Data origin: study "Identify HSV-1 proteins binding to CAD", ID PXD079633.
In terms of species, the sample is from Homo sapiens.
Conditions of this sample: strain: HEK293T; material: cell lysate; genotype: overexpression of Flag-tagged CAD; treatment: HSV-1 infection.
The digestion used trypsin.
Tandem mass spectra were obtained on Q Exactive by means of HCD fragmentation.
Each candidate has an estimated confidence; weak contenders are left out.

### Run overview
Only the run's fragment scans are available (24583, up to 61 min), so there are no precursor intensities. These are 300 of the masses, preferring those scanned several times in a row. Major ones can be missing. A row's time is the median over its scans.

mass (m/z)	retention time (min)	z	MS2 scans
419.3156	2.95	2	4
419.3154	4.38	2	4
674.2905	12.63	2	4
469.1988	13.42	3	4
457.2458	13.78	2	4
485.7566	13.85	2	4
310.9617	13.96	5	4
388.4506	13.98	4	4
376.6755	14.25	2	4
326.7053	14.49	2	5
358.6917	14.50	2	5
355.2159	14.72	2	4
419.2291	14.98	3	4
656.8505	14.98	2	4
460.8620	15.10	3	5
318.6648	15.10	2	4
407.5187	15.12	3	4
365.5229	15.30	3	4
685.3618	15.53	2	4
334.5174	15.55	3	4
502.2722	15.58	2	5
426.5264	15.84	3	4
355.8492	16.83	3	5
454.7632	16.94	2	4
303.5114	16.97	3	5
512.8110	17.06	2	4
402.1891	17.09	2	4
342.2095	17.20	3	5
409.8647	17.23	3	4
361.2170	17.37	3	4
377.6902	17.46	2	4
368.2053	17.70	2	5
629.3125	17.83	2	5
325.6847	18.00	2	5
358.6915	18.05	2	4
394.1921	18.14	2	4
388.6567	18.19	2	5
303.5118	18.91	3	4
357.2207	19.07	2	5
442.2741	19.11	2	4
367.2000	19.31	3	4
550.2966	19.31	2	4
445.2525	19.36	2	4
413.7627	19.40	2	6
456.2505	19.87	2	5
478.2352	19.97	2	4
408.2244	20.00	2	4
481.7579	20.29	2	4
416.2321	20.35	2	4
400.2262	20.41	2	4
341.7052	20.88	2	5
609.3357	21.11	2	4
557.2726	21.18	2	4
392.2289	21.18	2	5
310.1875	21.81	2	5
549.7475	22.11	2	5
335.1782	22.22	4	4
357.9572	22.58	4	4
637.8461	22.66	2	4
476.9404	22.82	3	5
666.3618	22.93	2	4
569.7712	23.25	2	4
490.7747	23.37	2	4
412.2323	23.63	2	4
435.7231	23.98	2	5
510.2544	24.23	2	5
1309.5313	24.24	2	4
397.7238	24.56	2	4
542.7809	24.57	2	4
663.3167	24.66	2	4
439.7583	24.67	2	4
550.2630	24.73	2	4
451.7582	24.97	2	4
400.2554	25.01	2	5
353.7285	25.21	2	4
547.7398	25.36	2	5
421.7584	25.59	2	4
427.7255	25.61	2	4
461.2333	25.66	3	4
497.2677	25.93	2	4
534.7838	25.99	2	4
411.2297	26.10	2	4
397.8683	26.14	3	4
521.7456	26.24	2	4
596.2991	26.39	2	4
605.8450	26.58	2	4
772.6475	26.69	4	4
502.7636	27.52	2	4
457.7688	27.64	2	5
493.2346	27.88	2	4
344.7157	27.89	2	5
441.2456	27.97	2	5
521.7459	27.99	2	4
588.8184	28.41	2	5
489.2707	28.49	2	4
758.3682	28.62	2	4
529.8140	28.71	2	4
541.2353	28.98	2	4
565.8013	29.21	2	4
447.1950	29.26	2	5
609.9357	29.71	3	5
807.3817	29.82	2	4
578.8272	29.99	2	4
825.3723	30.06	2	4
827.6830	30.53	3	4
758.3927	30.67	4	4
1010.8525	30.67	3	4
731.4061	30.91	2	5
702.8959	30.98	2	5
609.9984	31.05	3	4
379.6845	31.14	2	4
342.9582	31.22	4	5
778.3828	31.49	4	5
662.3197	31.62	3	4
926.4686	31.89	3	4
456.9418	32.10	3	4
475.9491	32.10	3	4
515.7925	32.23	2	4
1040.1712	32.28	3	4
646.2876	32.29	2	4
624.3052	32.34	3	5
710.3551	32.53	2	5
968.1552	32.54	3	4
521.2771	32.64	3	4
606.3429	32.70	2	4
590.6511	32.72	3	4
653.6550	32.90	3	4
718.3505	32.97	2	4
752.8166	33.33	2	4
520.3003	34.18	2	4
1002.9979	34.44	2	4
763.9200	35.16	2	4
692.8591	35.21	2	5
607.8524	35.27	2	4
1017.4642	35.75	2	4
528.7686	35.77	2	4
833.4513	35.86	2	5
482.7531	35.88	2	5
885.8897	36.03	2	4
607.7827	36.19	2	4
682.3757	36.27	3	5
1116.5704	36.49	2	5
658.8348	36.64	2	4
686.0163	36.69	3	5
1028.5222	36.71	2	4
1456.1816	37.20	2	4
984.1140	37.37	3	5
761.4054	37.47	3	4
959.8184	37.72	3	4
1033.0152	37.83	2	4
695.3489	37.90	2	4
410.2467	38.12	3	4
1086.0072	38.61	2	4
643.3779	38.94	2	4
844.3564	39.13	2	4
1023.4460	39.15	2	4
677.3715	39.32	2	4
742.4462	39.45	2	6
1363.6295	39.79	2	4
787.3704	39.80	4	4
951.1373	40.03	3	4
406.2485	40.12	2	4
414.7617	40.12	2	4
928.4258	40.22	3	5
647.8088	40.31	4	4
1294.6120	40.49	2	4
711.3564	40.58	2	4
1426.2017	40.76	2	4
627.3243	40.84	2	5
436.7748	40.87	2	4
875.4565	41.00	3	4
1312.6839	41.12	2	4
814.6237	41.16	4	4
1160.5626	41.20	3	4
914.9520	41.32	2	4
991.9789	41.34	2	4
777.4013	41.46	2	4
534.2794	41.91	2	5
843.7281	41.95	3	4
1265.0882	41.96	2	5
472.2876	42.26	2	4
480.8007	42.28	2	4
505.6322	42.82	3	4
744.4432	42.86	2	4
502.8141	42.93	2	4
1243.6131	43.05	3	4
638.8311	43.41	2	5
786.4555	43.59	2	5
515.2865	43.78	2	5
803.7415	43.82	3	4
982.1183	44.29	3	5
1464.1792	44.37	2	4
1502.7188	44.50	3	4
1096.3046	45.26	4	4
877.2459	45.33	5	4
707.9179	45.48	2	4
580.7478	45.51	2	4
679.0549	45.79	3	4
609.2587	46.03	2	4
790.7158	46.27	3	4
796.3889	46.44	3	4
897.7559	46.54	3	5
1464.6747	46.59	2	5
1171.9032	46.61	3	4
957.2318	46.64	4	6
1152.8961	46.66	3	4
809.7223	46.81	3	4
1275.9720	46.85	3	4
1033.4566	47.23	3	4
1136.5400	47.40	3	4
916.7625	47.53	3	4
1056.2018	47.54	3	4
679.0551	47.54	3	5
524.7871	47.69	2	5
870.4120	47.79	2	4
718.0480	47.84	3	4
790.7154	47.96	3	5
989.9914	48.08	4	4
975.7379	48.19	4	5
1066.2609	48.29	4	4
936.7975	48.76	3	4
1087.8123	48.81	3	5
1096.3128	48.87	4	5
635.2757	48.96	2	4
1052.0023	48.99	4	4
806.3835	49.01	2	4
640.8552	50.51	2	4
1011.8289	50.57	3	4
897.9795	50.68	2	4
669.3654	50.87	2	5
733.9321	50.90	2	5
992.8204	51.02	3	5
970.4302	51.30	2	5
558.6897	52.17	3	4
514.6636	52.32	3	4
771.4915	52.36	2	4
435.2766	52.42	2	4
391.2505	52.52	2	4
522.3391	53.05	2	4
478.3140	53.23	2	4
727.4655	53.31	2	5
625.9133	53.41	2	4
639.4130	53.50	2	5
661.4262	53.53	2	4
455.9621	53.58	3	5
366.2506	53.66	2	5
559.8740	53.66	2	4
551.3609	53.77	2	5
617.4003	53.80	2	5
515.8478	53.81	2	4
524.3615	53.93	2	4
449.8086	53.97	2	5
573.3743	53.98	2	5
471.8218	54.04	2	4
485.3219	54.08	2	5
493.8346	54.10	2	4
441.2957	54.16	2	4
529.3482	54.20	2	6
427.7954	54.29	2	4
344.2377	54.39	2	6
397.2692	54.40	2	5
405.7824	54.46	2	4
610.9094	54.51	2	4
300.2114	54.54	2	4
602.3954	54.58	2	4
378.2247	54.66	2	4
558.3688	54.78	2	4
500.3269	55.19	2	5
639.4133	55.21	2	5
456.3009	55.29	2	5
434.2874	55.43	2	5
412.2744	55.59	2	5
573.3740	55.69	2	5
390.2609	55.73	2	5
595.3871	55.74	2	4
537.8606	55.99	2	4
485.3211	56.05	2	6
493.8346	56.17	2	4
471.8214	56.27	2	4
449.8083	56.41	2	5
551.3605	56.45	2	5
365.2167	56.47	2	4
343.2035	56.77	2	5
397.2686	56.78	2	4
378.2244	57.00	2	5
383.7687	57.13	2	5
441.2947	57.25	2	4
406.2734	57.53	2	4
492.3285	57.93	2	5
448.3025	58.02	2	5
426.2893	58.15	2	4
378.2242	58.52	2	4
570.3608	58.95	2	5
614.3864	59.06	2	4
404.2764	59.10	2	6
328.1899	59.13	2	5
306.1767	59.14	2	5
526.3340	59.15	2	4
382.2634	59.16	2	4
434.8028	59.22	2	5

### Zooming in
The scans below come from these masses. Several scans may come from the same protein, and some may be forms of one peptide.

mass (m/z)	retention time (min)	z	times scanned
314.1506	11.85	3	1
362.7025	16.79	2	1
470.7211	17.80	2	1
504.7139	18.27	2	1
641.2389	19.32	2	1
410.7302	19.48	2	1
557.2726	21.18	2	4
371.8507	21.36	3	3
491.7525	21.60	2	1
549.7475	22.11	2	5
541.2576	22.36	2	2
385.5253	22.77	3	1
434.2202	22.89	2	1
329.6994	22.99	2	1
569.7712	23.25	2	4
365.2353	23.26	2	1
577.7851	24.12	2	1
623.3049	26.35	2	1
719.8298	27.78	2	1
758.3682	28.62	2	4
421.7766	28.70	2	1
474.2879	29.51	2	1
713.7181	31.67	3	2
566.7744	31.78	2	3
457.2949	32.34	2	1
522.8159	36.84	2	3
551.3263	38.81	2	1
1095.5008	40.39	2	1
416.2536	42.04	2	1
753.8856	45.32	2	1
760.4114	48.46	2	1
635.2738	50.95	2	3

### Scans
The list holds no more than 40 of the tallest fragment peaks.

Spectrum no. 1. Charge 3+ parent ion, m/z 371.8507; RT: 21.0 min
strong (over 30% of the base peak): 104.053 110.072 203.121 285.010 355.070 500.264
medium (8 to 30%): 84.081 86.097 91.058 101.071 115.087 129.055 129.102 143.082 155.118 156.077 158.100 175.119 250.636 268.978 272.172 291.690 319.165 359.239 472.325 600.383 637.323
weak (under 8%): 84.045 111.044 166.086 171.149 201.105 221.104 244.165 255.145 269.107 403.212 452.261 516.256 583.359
Annotated peaks: 175.119 (y1 +R), 272.172 (y2 +P), 403.212 (y3 +M), 500.264 (y4 +P), 250.636 (y4^2+), 637.323 (y5 +H), 319.165 (y5^2+), 255.145 (y2-17), 203.121 (a2), 104.053 (Imm-M), 110.072 (Imm-H)
Candidate sequences: {"MVVM[Oxidation]HPMPR": "possible", "M[Oxidation]VVMHPMPR": "possible"}

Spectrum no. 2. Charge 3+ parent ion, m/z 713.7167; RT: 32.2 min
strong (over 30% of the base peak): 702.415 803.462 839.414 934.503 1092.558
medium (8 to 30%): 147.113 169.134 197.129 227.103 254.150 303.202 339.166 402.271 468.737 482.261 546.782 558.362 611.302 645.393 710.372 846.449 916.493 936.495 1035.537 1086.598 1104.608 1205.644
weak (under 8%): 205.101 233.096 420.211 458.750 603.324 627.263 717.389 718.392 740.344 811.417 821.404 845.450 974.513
Annotated peaks: -
Candidate sequences: not identified

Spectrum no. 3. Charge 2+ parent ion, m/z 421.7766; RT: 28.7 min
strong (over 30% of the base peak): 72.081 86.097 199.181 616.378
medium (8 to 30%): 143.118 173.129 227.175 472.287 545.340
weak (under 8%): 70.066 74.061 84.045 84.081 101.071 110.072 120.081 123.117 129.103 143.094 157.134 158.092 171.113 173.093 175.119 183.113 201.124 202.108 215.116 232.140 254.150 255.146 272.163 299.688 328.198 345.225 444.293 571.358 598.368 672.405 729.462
Annotated peaks: 175.119 (y1 +R), 232.140 (y2 +G), 345.225 (y3 +L), 444.293 (y4 +V), 545.340 (y5 +T), 616.378 (y6 +A), 729.462 (y7 +L), 227.175 (b2 +LL), 158.092 (y1-17), 215.116 (y2-17), 328.198 (y3-17), 598.368 (y6-18), 299.688 (y6-18^2+), 199.181 (a2), 143.118 (internal LG-28), 171.113 (internal LG), 173.093 (internal AT), 173.129 (internal TV-28), 183.113 (internal TV-18), 201.124 (internal TV), 72.081 (Imm-V), 74.061 (Imm-T), 86.097 (Imm-L/I)
Candidate sequences: {"LLATVLGR": "confident"}

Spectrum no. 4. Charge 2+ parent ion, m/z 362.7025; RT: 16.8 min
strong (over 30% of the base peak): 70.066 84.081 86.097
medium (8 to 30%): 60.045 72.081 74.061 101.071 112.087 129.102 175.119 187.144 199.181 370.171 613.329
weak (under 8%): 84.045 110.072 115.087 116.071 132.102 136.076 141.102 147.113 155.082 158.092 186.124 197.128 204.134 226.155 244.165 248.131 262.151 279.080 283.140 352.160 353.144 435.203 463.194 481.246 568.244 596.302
Annotated peaks: 147.113 (y1 +K), 596.302 (y6), 186.124 (b2 +KG), 129.102 (y1-18), 60.045 (Imm-S), 84.081 (Imm-K-17)
Candidate sequences: {"KGASSFK": "possible"}

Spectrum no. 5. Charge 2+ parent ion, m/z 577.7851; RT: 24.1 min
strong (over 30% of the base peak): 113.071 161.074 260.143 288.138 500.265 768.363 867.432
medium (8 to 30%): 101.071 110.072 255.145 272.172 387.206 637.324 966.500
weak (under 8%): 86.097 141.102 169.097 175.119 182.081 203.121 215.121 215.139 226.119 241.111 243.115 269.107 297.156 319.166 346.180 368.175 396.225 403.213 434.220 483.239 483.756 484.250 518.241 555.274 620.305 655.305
Annotated peaks: 175.119 (y1 +R), 272.172 (y2 +P), 403.213 (y3 +M), 500.265 (y4 +P), 637.324 (y5 +H), 319.166 (y5^2+), 768.363 (y6 +M), 867.432 (y7 +V), 434.220 (y7^2+), 966.500 (y8 +V), 483.756 (y8^2+), 288.138 (b2 +[Carbamidomethyl]-MV), 387.206 (b3 +V), 518.241 (b4 +M), 655.305 (b5 +H), 255.145 (y2-17), 483.239 (y4-17), 161.074 (a1), 260.143 (a2), 241.111 (internal MH-28), 269.107 (internal MH), 368.175 (internal VMH), 110.072 (Imm-H)
Candidate sequences: {"[Carbamidomethyl]-MVVMHPMPR": "likely", "M[Carbamidomethyl]VVMHPMPR": "unlikely"}

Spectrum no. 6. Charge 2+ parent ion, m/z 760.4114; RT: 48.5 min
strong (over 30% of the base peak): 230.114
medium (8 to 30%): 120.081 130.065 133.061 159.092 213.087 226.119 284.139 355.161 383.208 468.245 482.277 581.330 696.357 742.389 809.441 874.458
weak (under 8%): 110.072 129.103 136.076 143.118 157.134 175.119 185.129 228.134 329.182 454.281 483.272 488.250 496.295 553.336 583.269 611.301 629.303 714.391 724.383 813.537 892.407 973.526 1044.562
Annotated peaks: 133.061 (y1 +N), 230.114 (y2 +P), 329.182 (y3 +V), 583.269 (b5), 696.357 (b6 +L), 809.441 (b7 +L), 213.087 (y2-17), 226.119 (internal PQ), 284.139 (internal PW), 355.161 (internal PQE), 383.208 (internal PWV), 468.245 (internal PQEL), 482.277 (internal PWVV), 496.295 (internal LPWV), 581.330 (internal PQELL), 159.092 (Imm-W)
Candidate sequences: {"LDPQELLPWVVPN": "confident"}

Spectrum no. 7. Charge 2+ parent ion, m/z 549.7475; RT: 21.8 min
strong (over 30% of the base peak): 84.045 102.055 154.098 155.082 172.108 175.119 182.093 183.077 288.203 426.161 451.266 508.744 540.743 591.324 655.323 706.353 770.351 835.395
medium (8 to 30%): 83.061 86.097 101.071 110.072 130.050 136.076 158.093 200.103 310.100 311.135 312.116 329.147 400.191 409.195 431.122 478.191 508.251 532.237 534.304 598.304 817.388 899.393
Annotated peaks: 175.119 (y1 +R), 288.203 (y2 +I), 451.266 (y3 +Y), 598.304 (y4 +M[Oxidation]), 655.323 (y5 +G), 770.351 (y6 +N[Deamidated]), 899.393 (y7 +E), 200.103 (b2 +QA), 329.147 (b3 +E), 158.093 (y1-17), 534.304 (y4-64), 591.324 (y5-64), 706.353 (y6-64), 835.395 (y7-64), 182.093 (b2-18), 183.077 (b2-17), 311.135 (b3-18), 312.116 (b3-17), 426.161 (b4-18), 101.071 (a1), 172.108 (a2), 540.743 (precursor-18^2+), 84.045 (Imm-E-18), 86.097 (Imm-L/I), 102.055 (Imm-E), 136.076 (Imm-Y)
Candidate sequences: {"QAEN[Deamidated]GM[Oxidation]YIR": "confident"}

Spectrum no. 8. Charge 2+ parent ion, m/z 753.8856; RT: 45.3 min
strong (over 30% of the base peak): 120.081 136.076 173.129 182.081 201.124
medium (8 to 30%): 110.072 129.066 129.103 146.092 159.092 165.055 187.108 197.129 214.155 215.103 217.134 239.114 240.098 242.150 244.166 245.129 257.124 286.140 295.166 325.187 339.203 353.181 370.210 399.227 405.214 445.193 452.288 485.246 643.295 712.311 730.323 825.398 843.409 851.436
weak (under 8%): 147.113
Annotated peaks: 182.081 (y1 +Y), 295.166 (y2 +I), 201.124 (b2 +TV), 445.193 (b4 +ED), 730.323 (b7 +LDG), 843.409 (b8 +L), 405.214 (y3-18), 712.311 (b7-18), 825.398 (b8-18), 173.129 (a2), 214.155 (internal IQ-28), 242.150 (internal IQ), 257.124 (internal QQ), 286.140 (internal LDG), 370.210 (internal IQQ), 399.227 (internal LDGL), 136.076 (Imm-Y)
Candidate sequences: {"TVEDLDGLIQQIY": "confident"}

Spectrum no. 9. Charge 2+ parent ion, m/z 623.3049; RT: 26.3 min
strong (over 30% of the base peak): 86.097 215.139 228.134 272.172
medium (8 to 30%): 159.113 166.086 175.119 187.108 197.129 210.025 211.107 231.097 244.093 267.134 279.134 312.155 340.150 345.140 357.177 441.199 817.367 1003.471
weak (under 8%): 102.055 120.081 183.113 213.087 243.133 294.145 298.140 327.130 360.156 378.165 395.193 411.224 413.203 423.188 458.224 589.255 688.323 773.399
Annotated peaks: 175.119 (y1 +R), 272.172 (y2 +P), 589.255 (y5 +DSD), 688.323 (y6 +V), 817.367 (y7 +E), 1003.471 (y9 +SV), 243.133 (b2 +EI), 312.155 (b3-18), 411.224 (b4-18), 102.055 (a1), 215.139 (a2), 159.113 (internal SV-28), 187.108 (internal SV), 213.087 (internal DP), 86.097 (Imm-L/I)
Candidate sequences: {"EISVEVDSDPR": "probable"}

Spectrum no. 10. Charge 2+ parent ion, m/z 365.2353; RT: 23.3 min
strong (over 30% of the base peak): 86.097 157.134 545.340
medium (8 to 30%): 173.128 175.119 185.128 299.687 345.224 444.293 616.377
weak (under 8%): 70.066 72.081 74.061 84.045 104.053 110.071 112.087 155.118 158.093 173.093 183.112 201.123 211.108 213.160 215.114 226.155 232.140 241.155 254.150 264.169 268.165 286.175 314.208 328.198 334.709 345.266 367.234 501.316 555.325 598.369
Against scan 3, the neutral mass is about 113.08 Da lighter. Shared peaks include that scan's y1, y2, y3, y4, y5 and y6.
Annotated peaks: 175.119 (y1 +R), 232.140 (y2 +G), 345.224 (y3 +L), 444.293 (y4 +V), 545.340 (y5 +T), 616.377 (y6 +A), 185.128 (b2 +LA), 286.175 (b3 +T), 158.093 (y1-17), 215.114 (y2-17), 328.198 (y3-17), 264.169 (y5-18^2+), 598.369 (y6-18), 299.687 (y6-18^2+), 268.165 (b3-18), 367.234 (b4-18), 157.134 (a2), 173.093 (internal AT), 173.128 (internal TV-28), 183.112 (internal TV-18), 201.123 (internal TV), 213.160 (internal VL), 314.208 (internal TVL), 72.081 (Imm-V), 74.061 (Imm-T), 86.097 (Imm-L/I), 112.087 (Imm-R-17)
Candidate sequences: {"LATVLGR": "confident"}

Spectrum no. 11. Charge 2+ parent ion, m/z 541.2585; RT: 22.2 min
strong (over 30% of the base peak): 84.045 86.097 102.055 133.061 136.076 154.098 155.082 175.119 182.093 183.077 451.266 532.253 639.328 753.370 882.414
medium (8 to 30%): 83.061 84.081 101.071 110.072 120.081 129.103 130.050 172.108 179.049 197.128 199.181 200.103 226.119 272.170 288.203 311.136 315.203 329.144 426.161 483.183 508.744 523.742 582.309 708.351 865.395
Relative to scan 7, this peptide measures about 16.98 Da lighter. Shared peaks include scan 7's b2, b3, y1, y2 and y3. Shifted by that mass: scan 7's y6 to 753.370, y7 to 882.414.
Annotated peaks: 175.119 (y1 +R), 288.203 (y2 +I), 451.266 (y3 +Y), 582.309 (y4 +M), 639.328 (y5 +G), 753.370 (y6 +N), 882.414 (y7 +E), 200.103 (b2 +QA), 329.144 (b3 +E), 865.395 (y7-17), 182.093 (b2-18), 183.077 (b2-17), 311.136 (b3-18), 426.161 (b4-17), 483.183 (b5-17), 101.071 (a1), 172.108 (a2), 532.253 (precursor-18^2+), 84.045 (Imm-E-18), 86.097 (Imm-L/I), 102.055 (Imm-E), 136.076 (Imm-Y)
Candidate sequences: {"QAENGMYIR": "confident"}

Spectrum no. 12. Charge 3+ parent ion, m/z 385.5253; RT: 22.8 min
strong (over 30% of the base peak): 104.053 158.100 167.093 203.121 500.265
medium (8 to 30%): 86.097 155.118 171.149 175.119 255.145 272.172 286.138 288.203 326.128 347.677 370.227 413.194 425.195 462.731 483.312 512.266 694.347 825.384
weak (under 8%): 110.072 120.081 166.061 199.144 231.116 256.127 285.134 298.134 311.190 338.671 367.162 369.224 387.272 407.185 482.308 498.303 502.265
Annotated peaks: 175.119 (y1 +R), 272.172 (y2 +P), 500.265 (y4 +PM), 694.347 (y5 +H[Carbamidomethyl]), 347.677 (y5^2+), 825.384 (y6 +M), 413.194 (y6^2+), 462.731 (y7^2+ +V), 512.266 (y8^2+ +V), 231.116 (b2 +MV), 255.145 (y2-17), 203.121 (a2), 171.149 (internal VV-28), 199.144 (internal VV), 298.134 (internal MH[Carbamidomethyl]-28), 326.128 (internal MH[Carbamidomethyl]), 425.195 (internal VMH[Carbamidomethyl]), 104.053 (Imm-M), 110.072 (Imm-H)
Candidate sequences: {"MVVMH[Carbamidomethyl]PMPR": "probable"}

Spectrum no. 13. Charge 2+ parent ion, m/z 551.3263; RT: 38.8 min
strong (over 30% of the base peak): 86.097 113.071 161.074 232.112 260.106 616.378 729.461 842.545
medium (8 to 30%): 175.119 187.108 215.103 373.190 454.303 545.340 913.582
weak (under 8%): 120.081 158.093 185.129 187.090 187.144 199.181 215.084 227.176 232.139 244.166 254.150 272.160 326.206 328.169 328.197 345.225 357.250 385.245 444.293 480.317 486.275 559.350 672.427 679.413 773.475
Compared with scan 3, the neutral mass is about 259.10 Da heavier. The peaks in common include that scan's y1, y2, y3, y4, y5, y6 and y7. Moved by the same mass: that scan's b2 to 486.275 (b4 here).
Annotated peaks: 175.119 (y1 +R), 232.139 (y2 +G), 345.225 (y3 +L), 444.293 (y4 +V), 545.340 (y5 +T), 616.378 (y6 +A), 729.461 (y7 +L), 842.545 (y8 +L), 913.582 (y9 +A), 260.106 (b2 +[Carbamidomethyl]-MA), 373.190 (b3 +L), 486.275 (b4 +L), 158.093 (y1-17), 328.197 (y3-17), 161.074 (a1), 232.112 (a2), 185.129 (internal AL), 199.181 (internal LL-28), 227.176 (internal LL), 254.150 (internal ATV-18), 272.160 (internal ATV), 385.245 (internal LATV), 86.097 (Imm-L/I)
Candidate sequences: {"[Carbamidomethyl]-MALLATVLGR": "likely", "M[Carbamidomethyl]ALLATVLGR": "unlikely"}

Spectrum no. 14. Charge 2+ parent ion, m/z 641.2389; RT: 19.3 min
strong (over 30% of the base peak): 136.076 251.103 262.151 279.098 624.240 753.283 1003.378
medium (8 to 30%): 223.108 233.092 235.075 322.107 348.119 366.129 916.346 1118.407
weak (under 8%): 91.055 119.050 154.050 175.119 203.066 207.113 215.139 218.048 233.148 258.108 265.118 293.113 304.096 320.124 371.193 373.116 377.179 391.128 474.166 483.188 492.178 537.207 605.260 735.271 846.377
Annotated peaks: 175.119 (y1 +R), 262.151 (y2 +S), 377.179 (y3 +D), 537.207 (y4 +C[Carbamidomethyl]), 624.240 (y5 +S), 753.283 (y6 +E), 916.346 (y7 +Y), 1003.378 (y8 +S), 1118.407 (y9 +D), 279.098 (b2 +YD), 366.129 (b3 +S), 735.271 (y6-18), 348.119 (b3-18), 251.103 (a2), 203.066 (internal DS), 265.118 (internal YE-28), 293.113 (internal YE), 136.076 (Imm-Y)
Candidate sequences: {"YDSYESC[Carbamidomethyl]DSR": "confident"}

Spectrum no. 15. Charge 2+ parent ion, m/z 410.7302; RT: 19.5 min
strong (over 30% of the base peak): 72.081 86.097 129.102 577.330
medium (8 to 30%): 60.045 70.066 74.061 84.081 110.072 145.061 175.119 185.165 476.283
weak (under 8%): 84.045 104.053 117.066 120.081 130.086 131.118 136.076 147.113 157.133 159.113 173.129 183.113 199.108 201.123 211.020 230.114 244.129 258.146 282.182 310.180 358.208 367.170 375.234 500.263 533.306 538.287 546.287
Annotated peaks: 175.119 (y1 +R), 375.234 (y3 +SL), 476.283 (y4 +T), 577.330 (y5 +T), 145.061 (b2 +SG), 244.129 (b3 +V), 358.208 (y3-17), 60.045 (a1), 117.066 (a2), 173.129 (internal VT-28), 183.113 (internal VT-18), 201.123 (internal VT), 258.146 (internal GVT), 72.081 (Imm-V), 74.061 (Imm-T), 86.097 (Imm-L/I)
Candidate sequences: {"SGVTTSLR": "confident"}

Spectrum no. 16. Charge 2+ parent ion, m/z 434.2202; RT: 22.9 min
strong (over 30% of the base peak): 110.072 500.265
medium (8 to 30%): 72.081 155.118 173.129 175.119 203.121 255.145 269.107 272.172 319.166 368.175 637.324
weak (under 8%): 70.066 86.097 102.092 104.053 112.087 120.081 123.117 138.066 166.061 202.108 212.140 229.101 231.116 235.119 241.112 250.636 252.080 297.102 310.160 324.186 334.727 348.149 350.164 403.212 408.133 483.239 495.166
Relative to scan 12, this peptide measures about 287.13 Da lighter. The peaks in common include scan 12's y1, y2 and y4. Shifted by that mass, divided by the ion's charge: scan 12's y7^2+ to 319.166 (y5^2+ here).
Annotated peaks: 175.119 (y1 +R), 272.172 (y2 +P), 403.212 (y3 +M), 500.265 (y4 +P), 250.636 (y4^2+), 637.324 (y5 +H), 319.166 (y5^2+), 231.116 (b2 +VM), 368.175 (b3 +H), 255.145 (y2-17), 483.239 (y4-17), 350.164 (b3-18), 203.121 (a2), 229.101 (internal PM), 235.119 (internal HP), 241.112 (internal MH-28), 269.107 (internal MH), 70.066 (Imm-P), 72.081 (Imm-V), 104.053 (Imm-M), 110.072 (Imm-H), 112.087 (Imm-R-17)
Candidate sequences: {"VMHPMPR": "confident"}

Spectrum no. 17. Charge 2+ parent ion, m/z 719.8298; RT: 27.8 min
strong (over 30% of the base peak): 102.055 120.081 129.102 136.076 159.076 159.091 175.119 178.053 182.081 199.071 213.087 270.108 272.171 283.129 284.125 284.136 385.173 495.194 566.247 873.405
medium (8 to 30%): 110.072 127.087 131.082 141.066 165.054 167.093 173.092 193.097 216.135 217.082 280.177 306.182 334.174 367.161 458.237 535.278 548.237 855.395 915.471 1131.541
Annotated peaks: 182.081 (y1 +Y), 283.129 (y2 +T), 566.247 (y5 +PDA), 159.076 (b2 +AS), 873.405 (b8), 548.237 (y5-18), 141.066 (b2-18), 270.108 (b3-18), 855.395 (b8-18), 131.082 (a2), 284.125 (internal PDA), 385.173 (internal PDAT), 102.055 (Imm-E), 136.076 (Imm-Y), 159.091 (Imm-W)
Candidate sequences: {"ASESSKPWPDATY": "probable"}

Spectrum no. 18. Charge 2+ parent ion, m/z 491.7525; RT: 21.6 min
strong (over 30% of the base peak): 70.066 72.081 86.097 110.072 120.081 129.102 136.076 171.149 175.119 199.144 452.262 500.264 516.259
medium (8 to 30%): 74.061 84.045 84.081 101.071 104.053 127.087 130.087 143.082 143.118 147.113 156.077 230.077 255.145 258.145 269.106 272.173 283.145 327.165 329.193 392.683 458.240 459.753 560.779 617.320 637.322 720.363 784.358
Compared with scan 16, this peptide measures about 115.06 Da heavier. The peaks in common include that scan's y1, y2, y4 and y5.
Annotated peaks: 175.119 (y1 +R), 272.173 (y2 +P), 500.264 (y4 +PM), 637.322 (y5 +H), 784.358 (y6 +M[Oxidation]), 392.683 (y6^2+), 199.144 (b2 +VV), 255.145 (y2-17), 720.363 (y6-64), 171.149 (a2), 459.753 (precursor-64^2+), 70.066 (Imm-P), 72.081 (Imm-V), 104.053 (Imm-M), 110.072 (Imm-H)
Candidate sequences: {"VVM[Oxidation]HPMPR": "probable", "VVMHPM[Oxidation]PR": "unlikely"}

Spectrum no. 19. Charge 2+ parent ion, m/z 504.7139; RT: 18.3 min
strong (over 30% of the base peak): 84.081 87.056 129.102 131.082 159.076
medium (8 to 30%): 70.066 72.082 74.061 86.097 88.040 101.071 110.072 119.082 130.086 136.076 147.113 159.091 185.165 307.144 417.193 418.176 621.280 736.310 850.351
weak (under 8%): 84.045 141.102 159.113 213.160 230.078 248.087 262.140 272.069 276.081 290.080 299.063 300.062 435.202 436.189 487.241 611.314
Annotated peaks: 147.113 (y1 +K), 307.144 (y2 +C[Carbamidomethyl]), 435.202 (y3 +Q), 621.280 (y4 +W), 736.310 (y5 +D), 850.351 (y6 +N), 159.076 (b2 +SA), 129.102 (y1-18), 130.086 (y1-17), 417.193 (y3-18), 418.176 (y3-17), 131.082 (a2), 230.078 (internal ND), 84.045 (Imm-Q-17), 84.081 (Imm-K-17), 87.056 (Imm-N), 88.040 (Imm-D), 101.071 (Imm-Q), 159.091 (Imm-W)
Candidate sequences: {"SANDWQC[Carbamidomethyl]K": "confident"}

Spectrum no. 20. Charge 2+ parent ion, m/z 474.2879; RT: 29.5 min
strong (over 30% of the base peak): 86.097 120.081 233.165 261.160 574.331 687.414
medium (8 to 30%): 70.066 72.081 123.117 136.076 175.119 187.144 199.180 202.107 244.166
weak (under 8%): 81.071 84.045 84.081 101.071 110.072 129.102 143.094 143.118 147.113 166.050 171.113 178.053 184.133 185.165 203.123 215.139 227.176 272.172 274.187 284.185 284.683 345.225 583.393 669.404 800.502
Annotated peaks: 175.119 (y1 +R), 274.187 (y2 +V), 345.225 (y3 +A), 574.331 (y5 +TQ), 687.414 (y6 +L), 800.502 (y7 +L), 261.160 (b2 +FL), 669.404 (y6-18), 233.165 (a2), 143.118 (internal AV-28), 171.113 (internal AV), 187.144 (internal LT-28), 199.180 (internal LL-28), 215.139 (internal LT), 227.176 (internal LL), 72.081 (Imm-V), 84.045 (Imm-Q-17), 86.097 (Imm-L/I), 101.071 (Imm-Q), 120.081 (Imm-F)
Candidate sequences: {"FLLTQAVR": "confident"}

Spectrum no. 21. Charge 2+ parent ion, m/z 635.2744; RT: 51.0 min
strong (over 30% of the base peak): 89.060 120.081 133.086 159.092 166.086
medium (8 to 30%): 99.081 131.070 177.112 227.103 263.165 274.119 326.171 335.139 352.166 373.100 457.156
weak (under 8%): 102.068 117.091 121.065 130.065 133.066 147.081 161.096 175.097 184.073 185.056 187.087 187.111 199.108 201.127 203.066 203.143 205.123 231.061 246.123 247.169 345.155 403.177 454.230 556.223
Annotated peaks: 166.086 (y1 +F), 352.166 (y2 +W), 231.061 (b2 +DD), 457.156 (b4 +PE), 556.223 (b5 +V), 203.066 (a2), 326.171 (internal PEV), 454.230 (internal PEVQ), 120.081 (Imm-F), 159.092 (Imm-W)
Candidate sequences: {"DDPEVQFSWF": "probable"}

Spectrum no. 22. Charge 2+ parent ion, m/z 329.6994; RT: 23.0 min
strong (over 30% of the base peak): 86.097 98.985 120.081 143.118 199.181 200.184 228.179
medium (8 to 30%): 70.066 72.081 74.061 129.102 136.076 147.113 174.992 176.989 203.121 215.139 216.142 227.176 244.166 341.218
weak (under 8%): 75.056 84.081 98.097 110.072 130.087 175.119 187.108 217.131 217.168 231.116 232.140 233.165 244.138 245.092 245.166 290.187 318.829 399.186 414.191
Annotated peaks: -
Candidate sequences: no peptide assigned

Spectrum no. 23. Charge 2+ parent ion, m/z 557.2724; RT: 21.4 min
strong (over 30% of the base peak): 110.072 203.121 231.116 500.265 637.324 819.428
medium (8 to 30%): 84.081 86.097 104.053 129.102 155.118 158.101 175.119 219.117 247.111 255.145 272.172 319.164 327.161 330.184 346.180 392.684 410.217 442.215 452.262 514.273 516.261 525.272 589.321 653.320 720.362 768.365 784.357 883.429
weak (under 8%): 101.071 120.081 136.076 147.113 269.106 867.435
Relative to scan 12, the neutral mass is about 41.02 Da lighter. Recurring here: scan 12's b2, y1, y2 and y4. Moved by the same mass, divided by the ion's charge: that scan's y6 to 784.357, y6^2+ to 392.684, y7^2+ to 442.215.
Annotated peaks: 175.119 (y1 +R), 272.172 (y2 +P), 500.265 (y4 +PM), 637.324 (y5 +H), 319.164 (y5^2+), 784.357 (y6 +M[Oxidation]), 392.684 (y6^2+), 883.429 (y7 +V), 442.215 (y7^2+), 231.116 (b2 +MV), 330.184 (b3 +V), 255.145 (y2-17), 720.362 (y6-64), 819.428 (y7-64), 410.217 (y7-64^2+), 203.121 (a2), 525.272 (precursor-64^2+), 219.117 (internal VM[Oxidation]-28), 247.111 (internal VM[Oxidation]), 346.180 (internal VVM[Oxidation]), 104.053 (Imm-M), 110.072 (Imm-H)
Candidate sequences: {"MVVM[Oxidation]HPMPR": "likely", "MVVMHPM[Oxidation]PR": "unlikely"}

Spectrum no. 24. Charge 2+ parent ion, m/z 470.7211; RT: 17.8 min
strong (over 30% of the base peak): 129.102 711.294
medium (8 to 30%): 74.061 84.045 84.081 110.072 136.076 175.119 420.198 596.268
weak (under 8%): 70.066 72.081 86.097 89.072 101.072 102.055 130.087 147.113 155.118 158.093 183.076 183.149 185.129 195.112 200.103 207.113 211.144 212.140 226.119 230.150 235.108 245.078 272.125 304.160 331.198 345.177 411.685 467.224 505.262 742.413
Annotated peaks: 175.119 (y1 +R), 304.160 (y2 +E), 467.224 (y3 +Y), 596.268 (y4 +E), 711.294 (y5 +D), 420.198 (y6^2+ +K), 230.150 (b2 +TK), 345.177 (b3 +D), 158.093 (y1-17), 411.685 (y6-17^2+), 212.140 (b2-18), 74.061 (a1), 84.045 (Imm-E-18), 84.081 (Imm-K-17), 102.055 (Imm-E), 136.076 (Imm-Y)
Candidate sequences: {"TKDEYER": "confident"}

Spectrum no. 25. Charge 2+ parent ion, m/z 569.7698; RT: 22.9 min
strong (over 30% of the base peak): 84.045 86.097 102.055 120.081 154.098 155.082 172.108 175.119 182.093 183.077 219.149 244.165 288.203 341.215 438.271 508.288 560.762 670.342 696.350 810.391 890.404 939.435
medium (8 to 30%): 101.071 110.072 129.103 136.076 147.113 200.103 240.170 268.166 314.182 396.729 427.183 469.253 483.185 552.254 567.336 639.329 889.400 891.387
Annotated peaks: 175.119 (y1 +R), 288.203 (y2 +I), 639.329 (y4 +M[Carbamidomethyl]Y), 696.350 (y5 +G), 810.391 (y6 +N), 939.435 (y7 +E), 200.103 (b2 +QA), 182.093 (b2-18), 183.077 (b2-17), 483.185 (b5-17), 101.071 (a1), 172.108 (a2), 560.762 (precursor-18^2+), 84.045 (Imm-E-18), 86.097 (Imm-L/I), 102.055 (Imm-E), 136.076 (Imm-Y)
Candidate sequences: {"QAENGM[Carbamidomethyl]YIR": "unlikely"}

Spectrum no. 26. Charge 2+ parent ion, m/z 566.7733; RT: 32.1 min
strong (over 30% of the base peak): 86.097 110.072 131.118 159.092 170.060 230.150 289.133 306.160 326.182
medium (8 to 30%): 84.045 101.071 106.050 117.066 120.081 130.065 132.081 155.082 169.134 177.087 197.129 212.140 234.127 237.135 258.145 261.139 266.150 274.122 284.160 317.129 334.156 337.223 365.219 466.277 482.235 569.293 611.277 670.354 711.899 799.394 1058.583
Annotated peaks: -
Candidate sequences: no reliable match

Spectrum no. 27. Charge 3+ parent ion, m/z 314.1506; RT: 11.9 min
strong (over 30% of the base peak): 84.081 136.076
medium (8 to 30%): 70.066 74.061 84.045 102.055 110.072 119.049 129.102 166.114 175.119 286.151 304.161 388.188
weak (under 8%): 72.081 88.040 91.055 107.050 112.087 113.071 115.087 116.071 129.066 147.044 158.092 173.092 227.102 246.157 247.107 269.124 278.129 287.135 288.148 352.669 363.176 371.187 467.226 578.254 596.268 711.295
The same neutral mass as scan 24, in a different charge state, but 6 min earlier. Recurring here: that scan's y1, y2, y3, y4 and y5.
Annotated peaks: 175.119 (y1 +R), 304.161 (y2 +E), 467.226 (y3 +Y), 596.268 (y4 +E), 711.295 (y5 +D), 173.092 (b3^2+ +TKD), 158.092 (y1-17), 286.151 (y2-18), 287.135 (y2-17), 578.254 (y4-18), 74.061 (a1), 84.045 (Imm-E-18), 84.081 (Imm-K-17), 88.040 (Imm-D), 102.055 (Imm-E), 112.087 (Imm-R-17), 136.076 (Imm-Y)
Candidate sequences: {"TKDEYER": "confident"}

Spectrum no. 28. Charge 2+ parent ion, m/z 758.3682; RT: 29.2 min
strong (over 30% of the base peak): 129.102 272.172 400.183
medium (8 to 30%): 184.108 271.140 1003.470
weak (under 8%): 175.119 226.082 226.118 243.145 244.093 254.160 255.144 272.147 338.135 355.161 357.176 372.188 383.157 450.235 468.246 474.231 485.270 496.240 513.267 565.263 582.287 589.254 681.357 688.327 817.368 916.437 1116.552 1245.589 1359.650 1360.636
Relative to scan 9, the neutral mass is about 270.13 Da heavier. Recurring here: that scan's y1, y2, y5, y6, y7 and y9. Moved by the same mass: scan 9's b2 to 513.267 (b4 here).
Annotated peaks: 175.119 (y1 +R), 272.172 (y2 +P), 474.231 (y4 +SD), 589.254 (y5 +D), 688.327 (y6 +V), 817.368 (y7 +E), 916.437 (y8 +V), 1003.470 (y9 +S), 1116.552 (y10 +I), 1245.589 (y11 +E), 1359.650 (y12 +N), 271.140 (b2 +[Carbamidomethyl]-VN), 400.183 (b3 +E), 513.267 (b4 +I), 254.160 (y2-18), 255.144 (y2-17), 383.157 (b3-17), 496.240 (b4-17), 582.287 (b5-18), 681.357 (b6-18), 129.102 (a1), 243.145 (a2), 372.188 (a3), 485.270 (a4), 226.082 (internal NE-18), 244.093 (internal NE), 357.176 (internal NEI)
Candidate sequences: {"[Carbamidomethyl]-VNEISVEVDSDPR": "probable"}

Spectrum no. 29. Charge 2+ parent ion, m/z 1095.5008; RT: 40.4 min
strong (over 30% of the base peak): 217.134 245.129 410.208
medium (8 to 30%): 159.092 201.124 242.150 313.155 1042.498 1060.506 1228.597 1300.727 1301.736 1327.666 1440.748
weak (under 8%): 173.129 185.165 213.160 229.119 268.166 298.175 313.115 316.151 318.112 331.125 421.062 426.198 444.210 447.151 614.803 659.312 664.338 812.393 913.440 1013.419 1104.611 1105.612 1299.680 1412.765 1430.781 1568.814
Annotated peaks: -
Candidate sequences: unknown

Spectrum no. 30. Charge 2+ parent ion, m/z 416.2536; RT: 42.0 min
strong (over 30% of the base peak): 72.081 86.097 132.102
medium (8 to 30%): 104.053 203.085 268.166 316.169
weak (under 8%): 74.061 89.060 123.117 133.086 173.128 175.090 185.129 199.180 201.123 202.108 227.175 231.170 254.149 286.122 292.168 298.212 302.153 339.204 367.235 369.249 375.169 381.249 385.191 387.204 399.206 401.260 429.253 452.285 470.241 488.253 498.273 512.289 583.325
Annotated peaks: 132.102 (y1 +L), 231.170 (y2 +V), 203.085 (b2 +MA), 316.169 (b3 +L), 429.253 (b4 +L), 583.325 (b6-18), 175.090 (a2), 401.260 (a4), 173.128 (internal TV-28), 185.129 (internal AL), 199.180 (internal LL-28), 201.123 (internal TV), 227.175 (internal LL), 298.212 (internal ALL), 369.249 (internal ALLA), 72.081 (Imm-V), 74.061 (Imm-T), 86.097 (Imm-L/I), 104.053 (Imm-M)
Candidate sequences: {"MALLATVL": "probable"}

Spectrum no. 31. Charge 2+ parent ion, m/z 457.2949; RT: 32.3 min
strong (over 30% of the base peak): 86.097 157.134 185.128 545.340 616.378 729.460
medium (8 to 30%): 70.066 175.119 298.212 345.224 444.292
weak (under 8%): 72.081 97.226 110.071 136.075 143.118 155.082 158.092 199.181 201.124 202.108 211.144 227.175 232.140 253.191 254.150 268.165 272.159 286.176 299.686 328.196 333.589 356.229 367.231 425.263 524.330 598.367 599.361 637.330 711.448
Compared with scan 3, this peptide measures about 71.04 Da heavier. Recurring here: scan 3's y1, y2, y3, y4, y5, y6 and y7. Shifted by that mass: that scan's b2 to 298.212 (b3 here).
Annotated peaks: 175.119 (y1 +R), 232.140 (y2 +G), 345.224 (y3 +L), 444.292 (y4 +V), 545.340 (y5 +T), 616.378 (y6 +A), 729.460 (y7 +L), 185.128 (b2 +AL), 298.212 (b3 +L), 158.092 (y1-17), 328.196 (y3-17), 598.367 (y6-18), 299.686 (y6-18^2+), 711.448 (y7-18), 356.229 (y7-18^2+), 157.134 (a2), 199.181 (internal LL-28), 201.124 (internal TV), 227.175 (internal LL), 254.150 (internal ATV-18), 268.165 (internal LAT-18), 272.159 (internal ATV), 286.176 (internal LAT), 72.081 (Imm-V), 86.097 (Imm-L/I)
Candidate sequences: {"ALLATVLGR": "confident"}

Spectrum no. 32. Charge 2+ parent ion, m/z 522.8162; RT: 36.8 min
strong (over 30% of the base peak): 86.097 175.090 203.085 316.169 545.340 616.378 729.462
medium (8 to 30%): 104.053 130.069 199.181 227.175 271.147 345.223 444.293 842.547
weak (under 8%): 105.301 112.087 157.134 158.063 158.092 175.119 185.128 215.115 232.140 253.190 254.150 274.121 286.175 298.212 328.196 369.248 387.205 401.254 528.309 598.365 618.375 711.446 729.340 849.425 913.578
Against scan 31, this peptide measures about 131.04 Da heavier. Recurring here: scan 31's y1, y2, y3, y4, y5, y6 and y7. Shifted by that mass: scan 31's b2 to 316.169 (b3 here).
Annotated peaks: 175.119 (y1 +R), 232.140 (y2 +G), 345.223 (y3 +L), 444.293 (y4 +V), 545.340 (y5 +T), 616.378 (y6 +A), 729.462 (y7 +L), 842.547 (y8 +L), 913.578 (y9 +A), 203.085 (b2 +MA), 316.169 (b3 +L), 158.092 (y1-17), 215.115 (y2-17), 328.196 (y3-17), 528.309 (y5-17), 598.365 (y6-18), 711.446 (y7-18), 175.090 (a2), 157.134 (internal AL-28), 185.128 (internal AL), 199.181 (internal LL-28), 227.175 (internal LL), 286.175 (internal LAT), 298.212 (internal ALL), 369.248 (internal ALLA), 86.097 (Imm-L/I), 104.053 (Imm-M), 112.087 (Imm-R-17)
Candidate sequences: {"MALLATVLGR": "confident"}

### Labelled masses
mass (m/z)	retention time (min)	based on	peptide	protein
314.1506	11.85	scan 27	TKDEYER	-
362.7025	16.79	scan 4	KGASSFK (only a guess)	UQCRC2, if the peptide is right
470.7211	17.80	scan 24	TKDEYER	-
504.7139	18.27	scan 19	SANDWQC[Carbamidomethyl]K	ZRANB2
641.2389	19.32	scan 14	YDSYESC[Carbamidomethyl]DSR	AKAP8L
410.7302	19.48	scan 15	SGVTTSLR	TUBB3 (or a close relative)
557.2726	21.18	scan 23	MVVM[Oxidation]HPMPR (site uncertain)	CAD
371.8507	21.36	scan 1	MVVM[Oxidation]HPMPR (site uncertain)	CAD
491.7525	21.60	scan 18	VVM[Oxidation]HPMPR (site uncertain)	CAD
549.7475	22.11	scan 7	QAEN[Deamidated]GM[Oxidation]YIR	CAD
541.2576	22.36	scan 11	QAENGMYIR	CAD
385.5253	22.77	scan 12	MVVMH[Carbamidomethyl]PMPR	CAD
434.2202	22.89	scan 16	VMHPMPR	CAD
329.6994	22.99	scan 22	unassigned	-
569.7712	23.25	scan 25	QAENGM[Carbamidomethyl]YIR (only a guess)	CAD, if the peptide is right
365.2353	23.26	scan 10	LATVLGR	CAD
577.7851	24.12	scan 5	[Carbamidomethyl]-MVVMHPMPR (site uncertain)	CAD
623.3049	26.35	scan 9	EISVEVDSDPR	CAD
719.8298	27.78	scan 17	ASESSKPWPDATY	THRAP3
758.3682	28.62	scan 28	[Carbamidomethyl]-VNEISVEVDSDPR	CAD
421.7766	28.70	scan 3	LLATVLGR	CAD
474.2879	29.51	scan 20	FLLTQAVR	PSMD3
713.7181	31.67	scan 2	unassigned	-
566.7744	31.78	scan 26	unassigned	-
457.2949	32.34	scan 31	ALLATVLGR	CAD
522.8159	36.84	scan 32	MALLATVLGR	CAD
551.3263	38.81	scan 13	[Carbamidomethyl]-MALLATVLGR (site uncertain)	CAD
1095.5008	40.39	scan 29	unassigned	-
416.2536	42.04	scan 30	MALLATVL	CAD
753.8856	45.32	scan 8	TVEDLDGLIQQIY	AKAP8L
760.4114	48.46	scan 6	LDPQELLPWVVPN	RCN2
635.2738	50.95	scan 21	DDPEVQFSWF	-

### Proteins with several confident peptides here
- Scans 1, 3, 5, 7, 9, 10, 11, 12, 13, 16, 18, 23, 28, 30, 31 and 32: 11 peptides of Multifunctional protein CAD (CAD, P27708). These scans cover residues 2179-2200 and 2206-2224 of its 2225 residues. Scan 25 may belong here too.
- Scans 8 and 14: 2 peptides of A-kinase anchor protein 8-like (AKAP8L, Q9ULX6). These scans cover residues 122-131 and 449-461 of its 646 residues.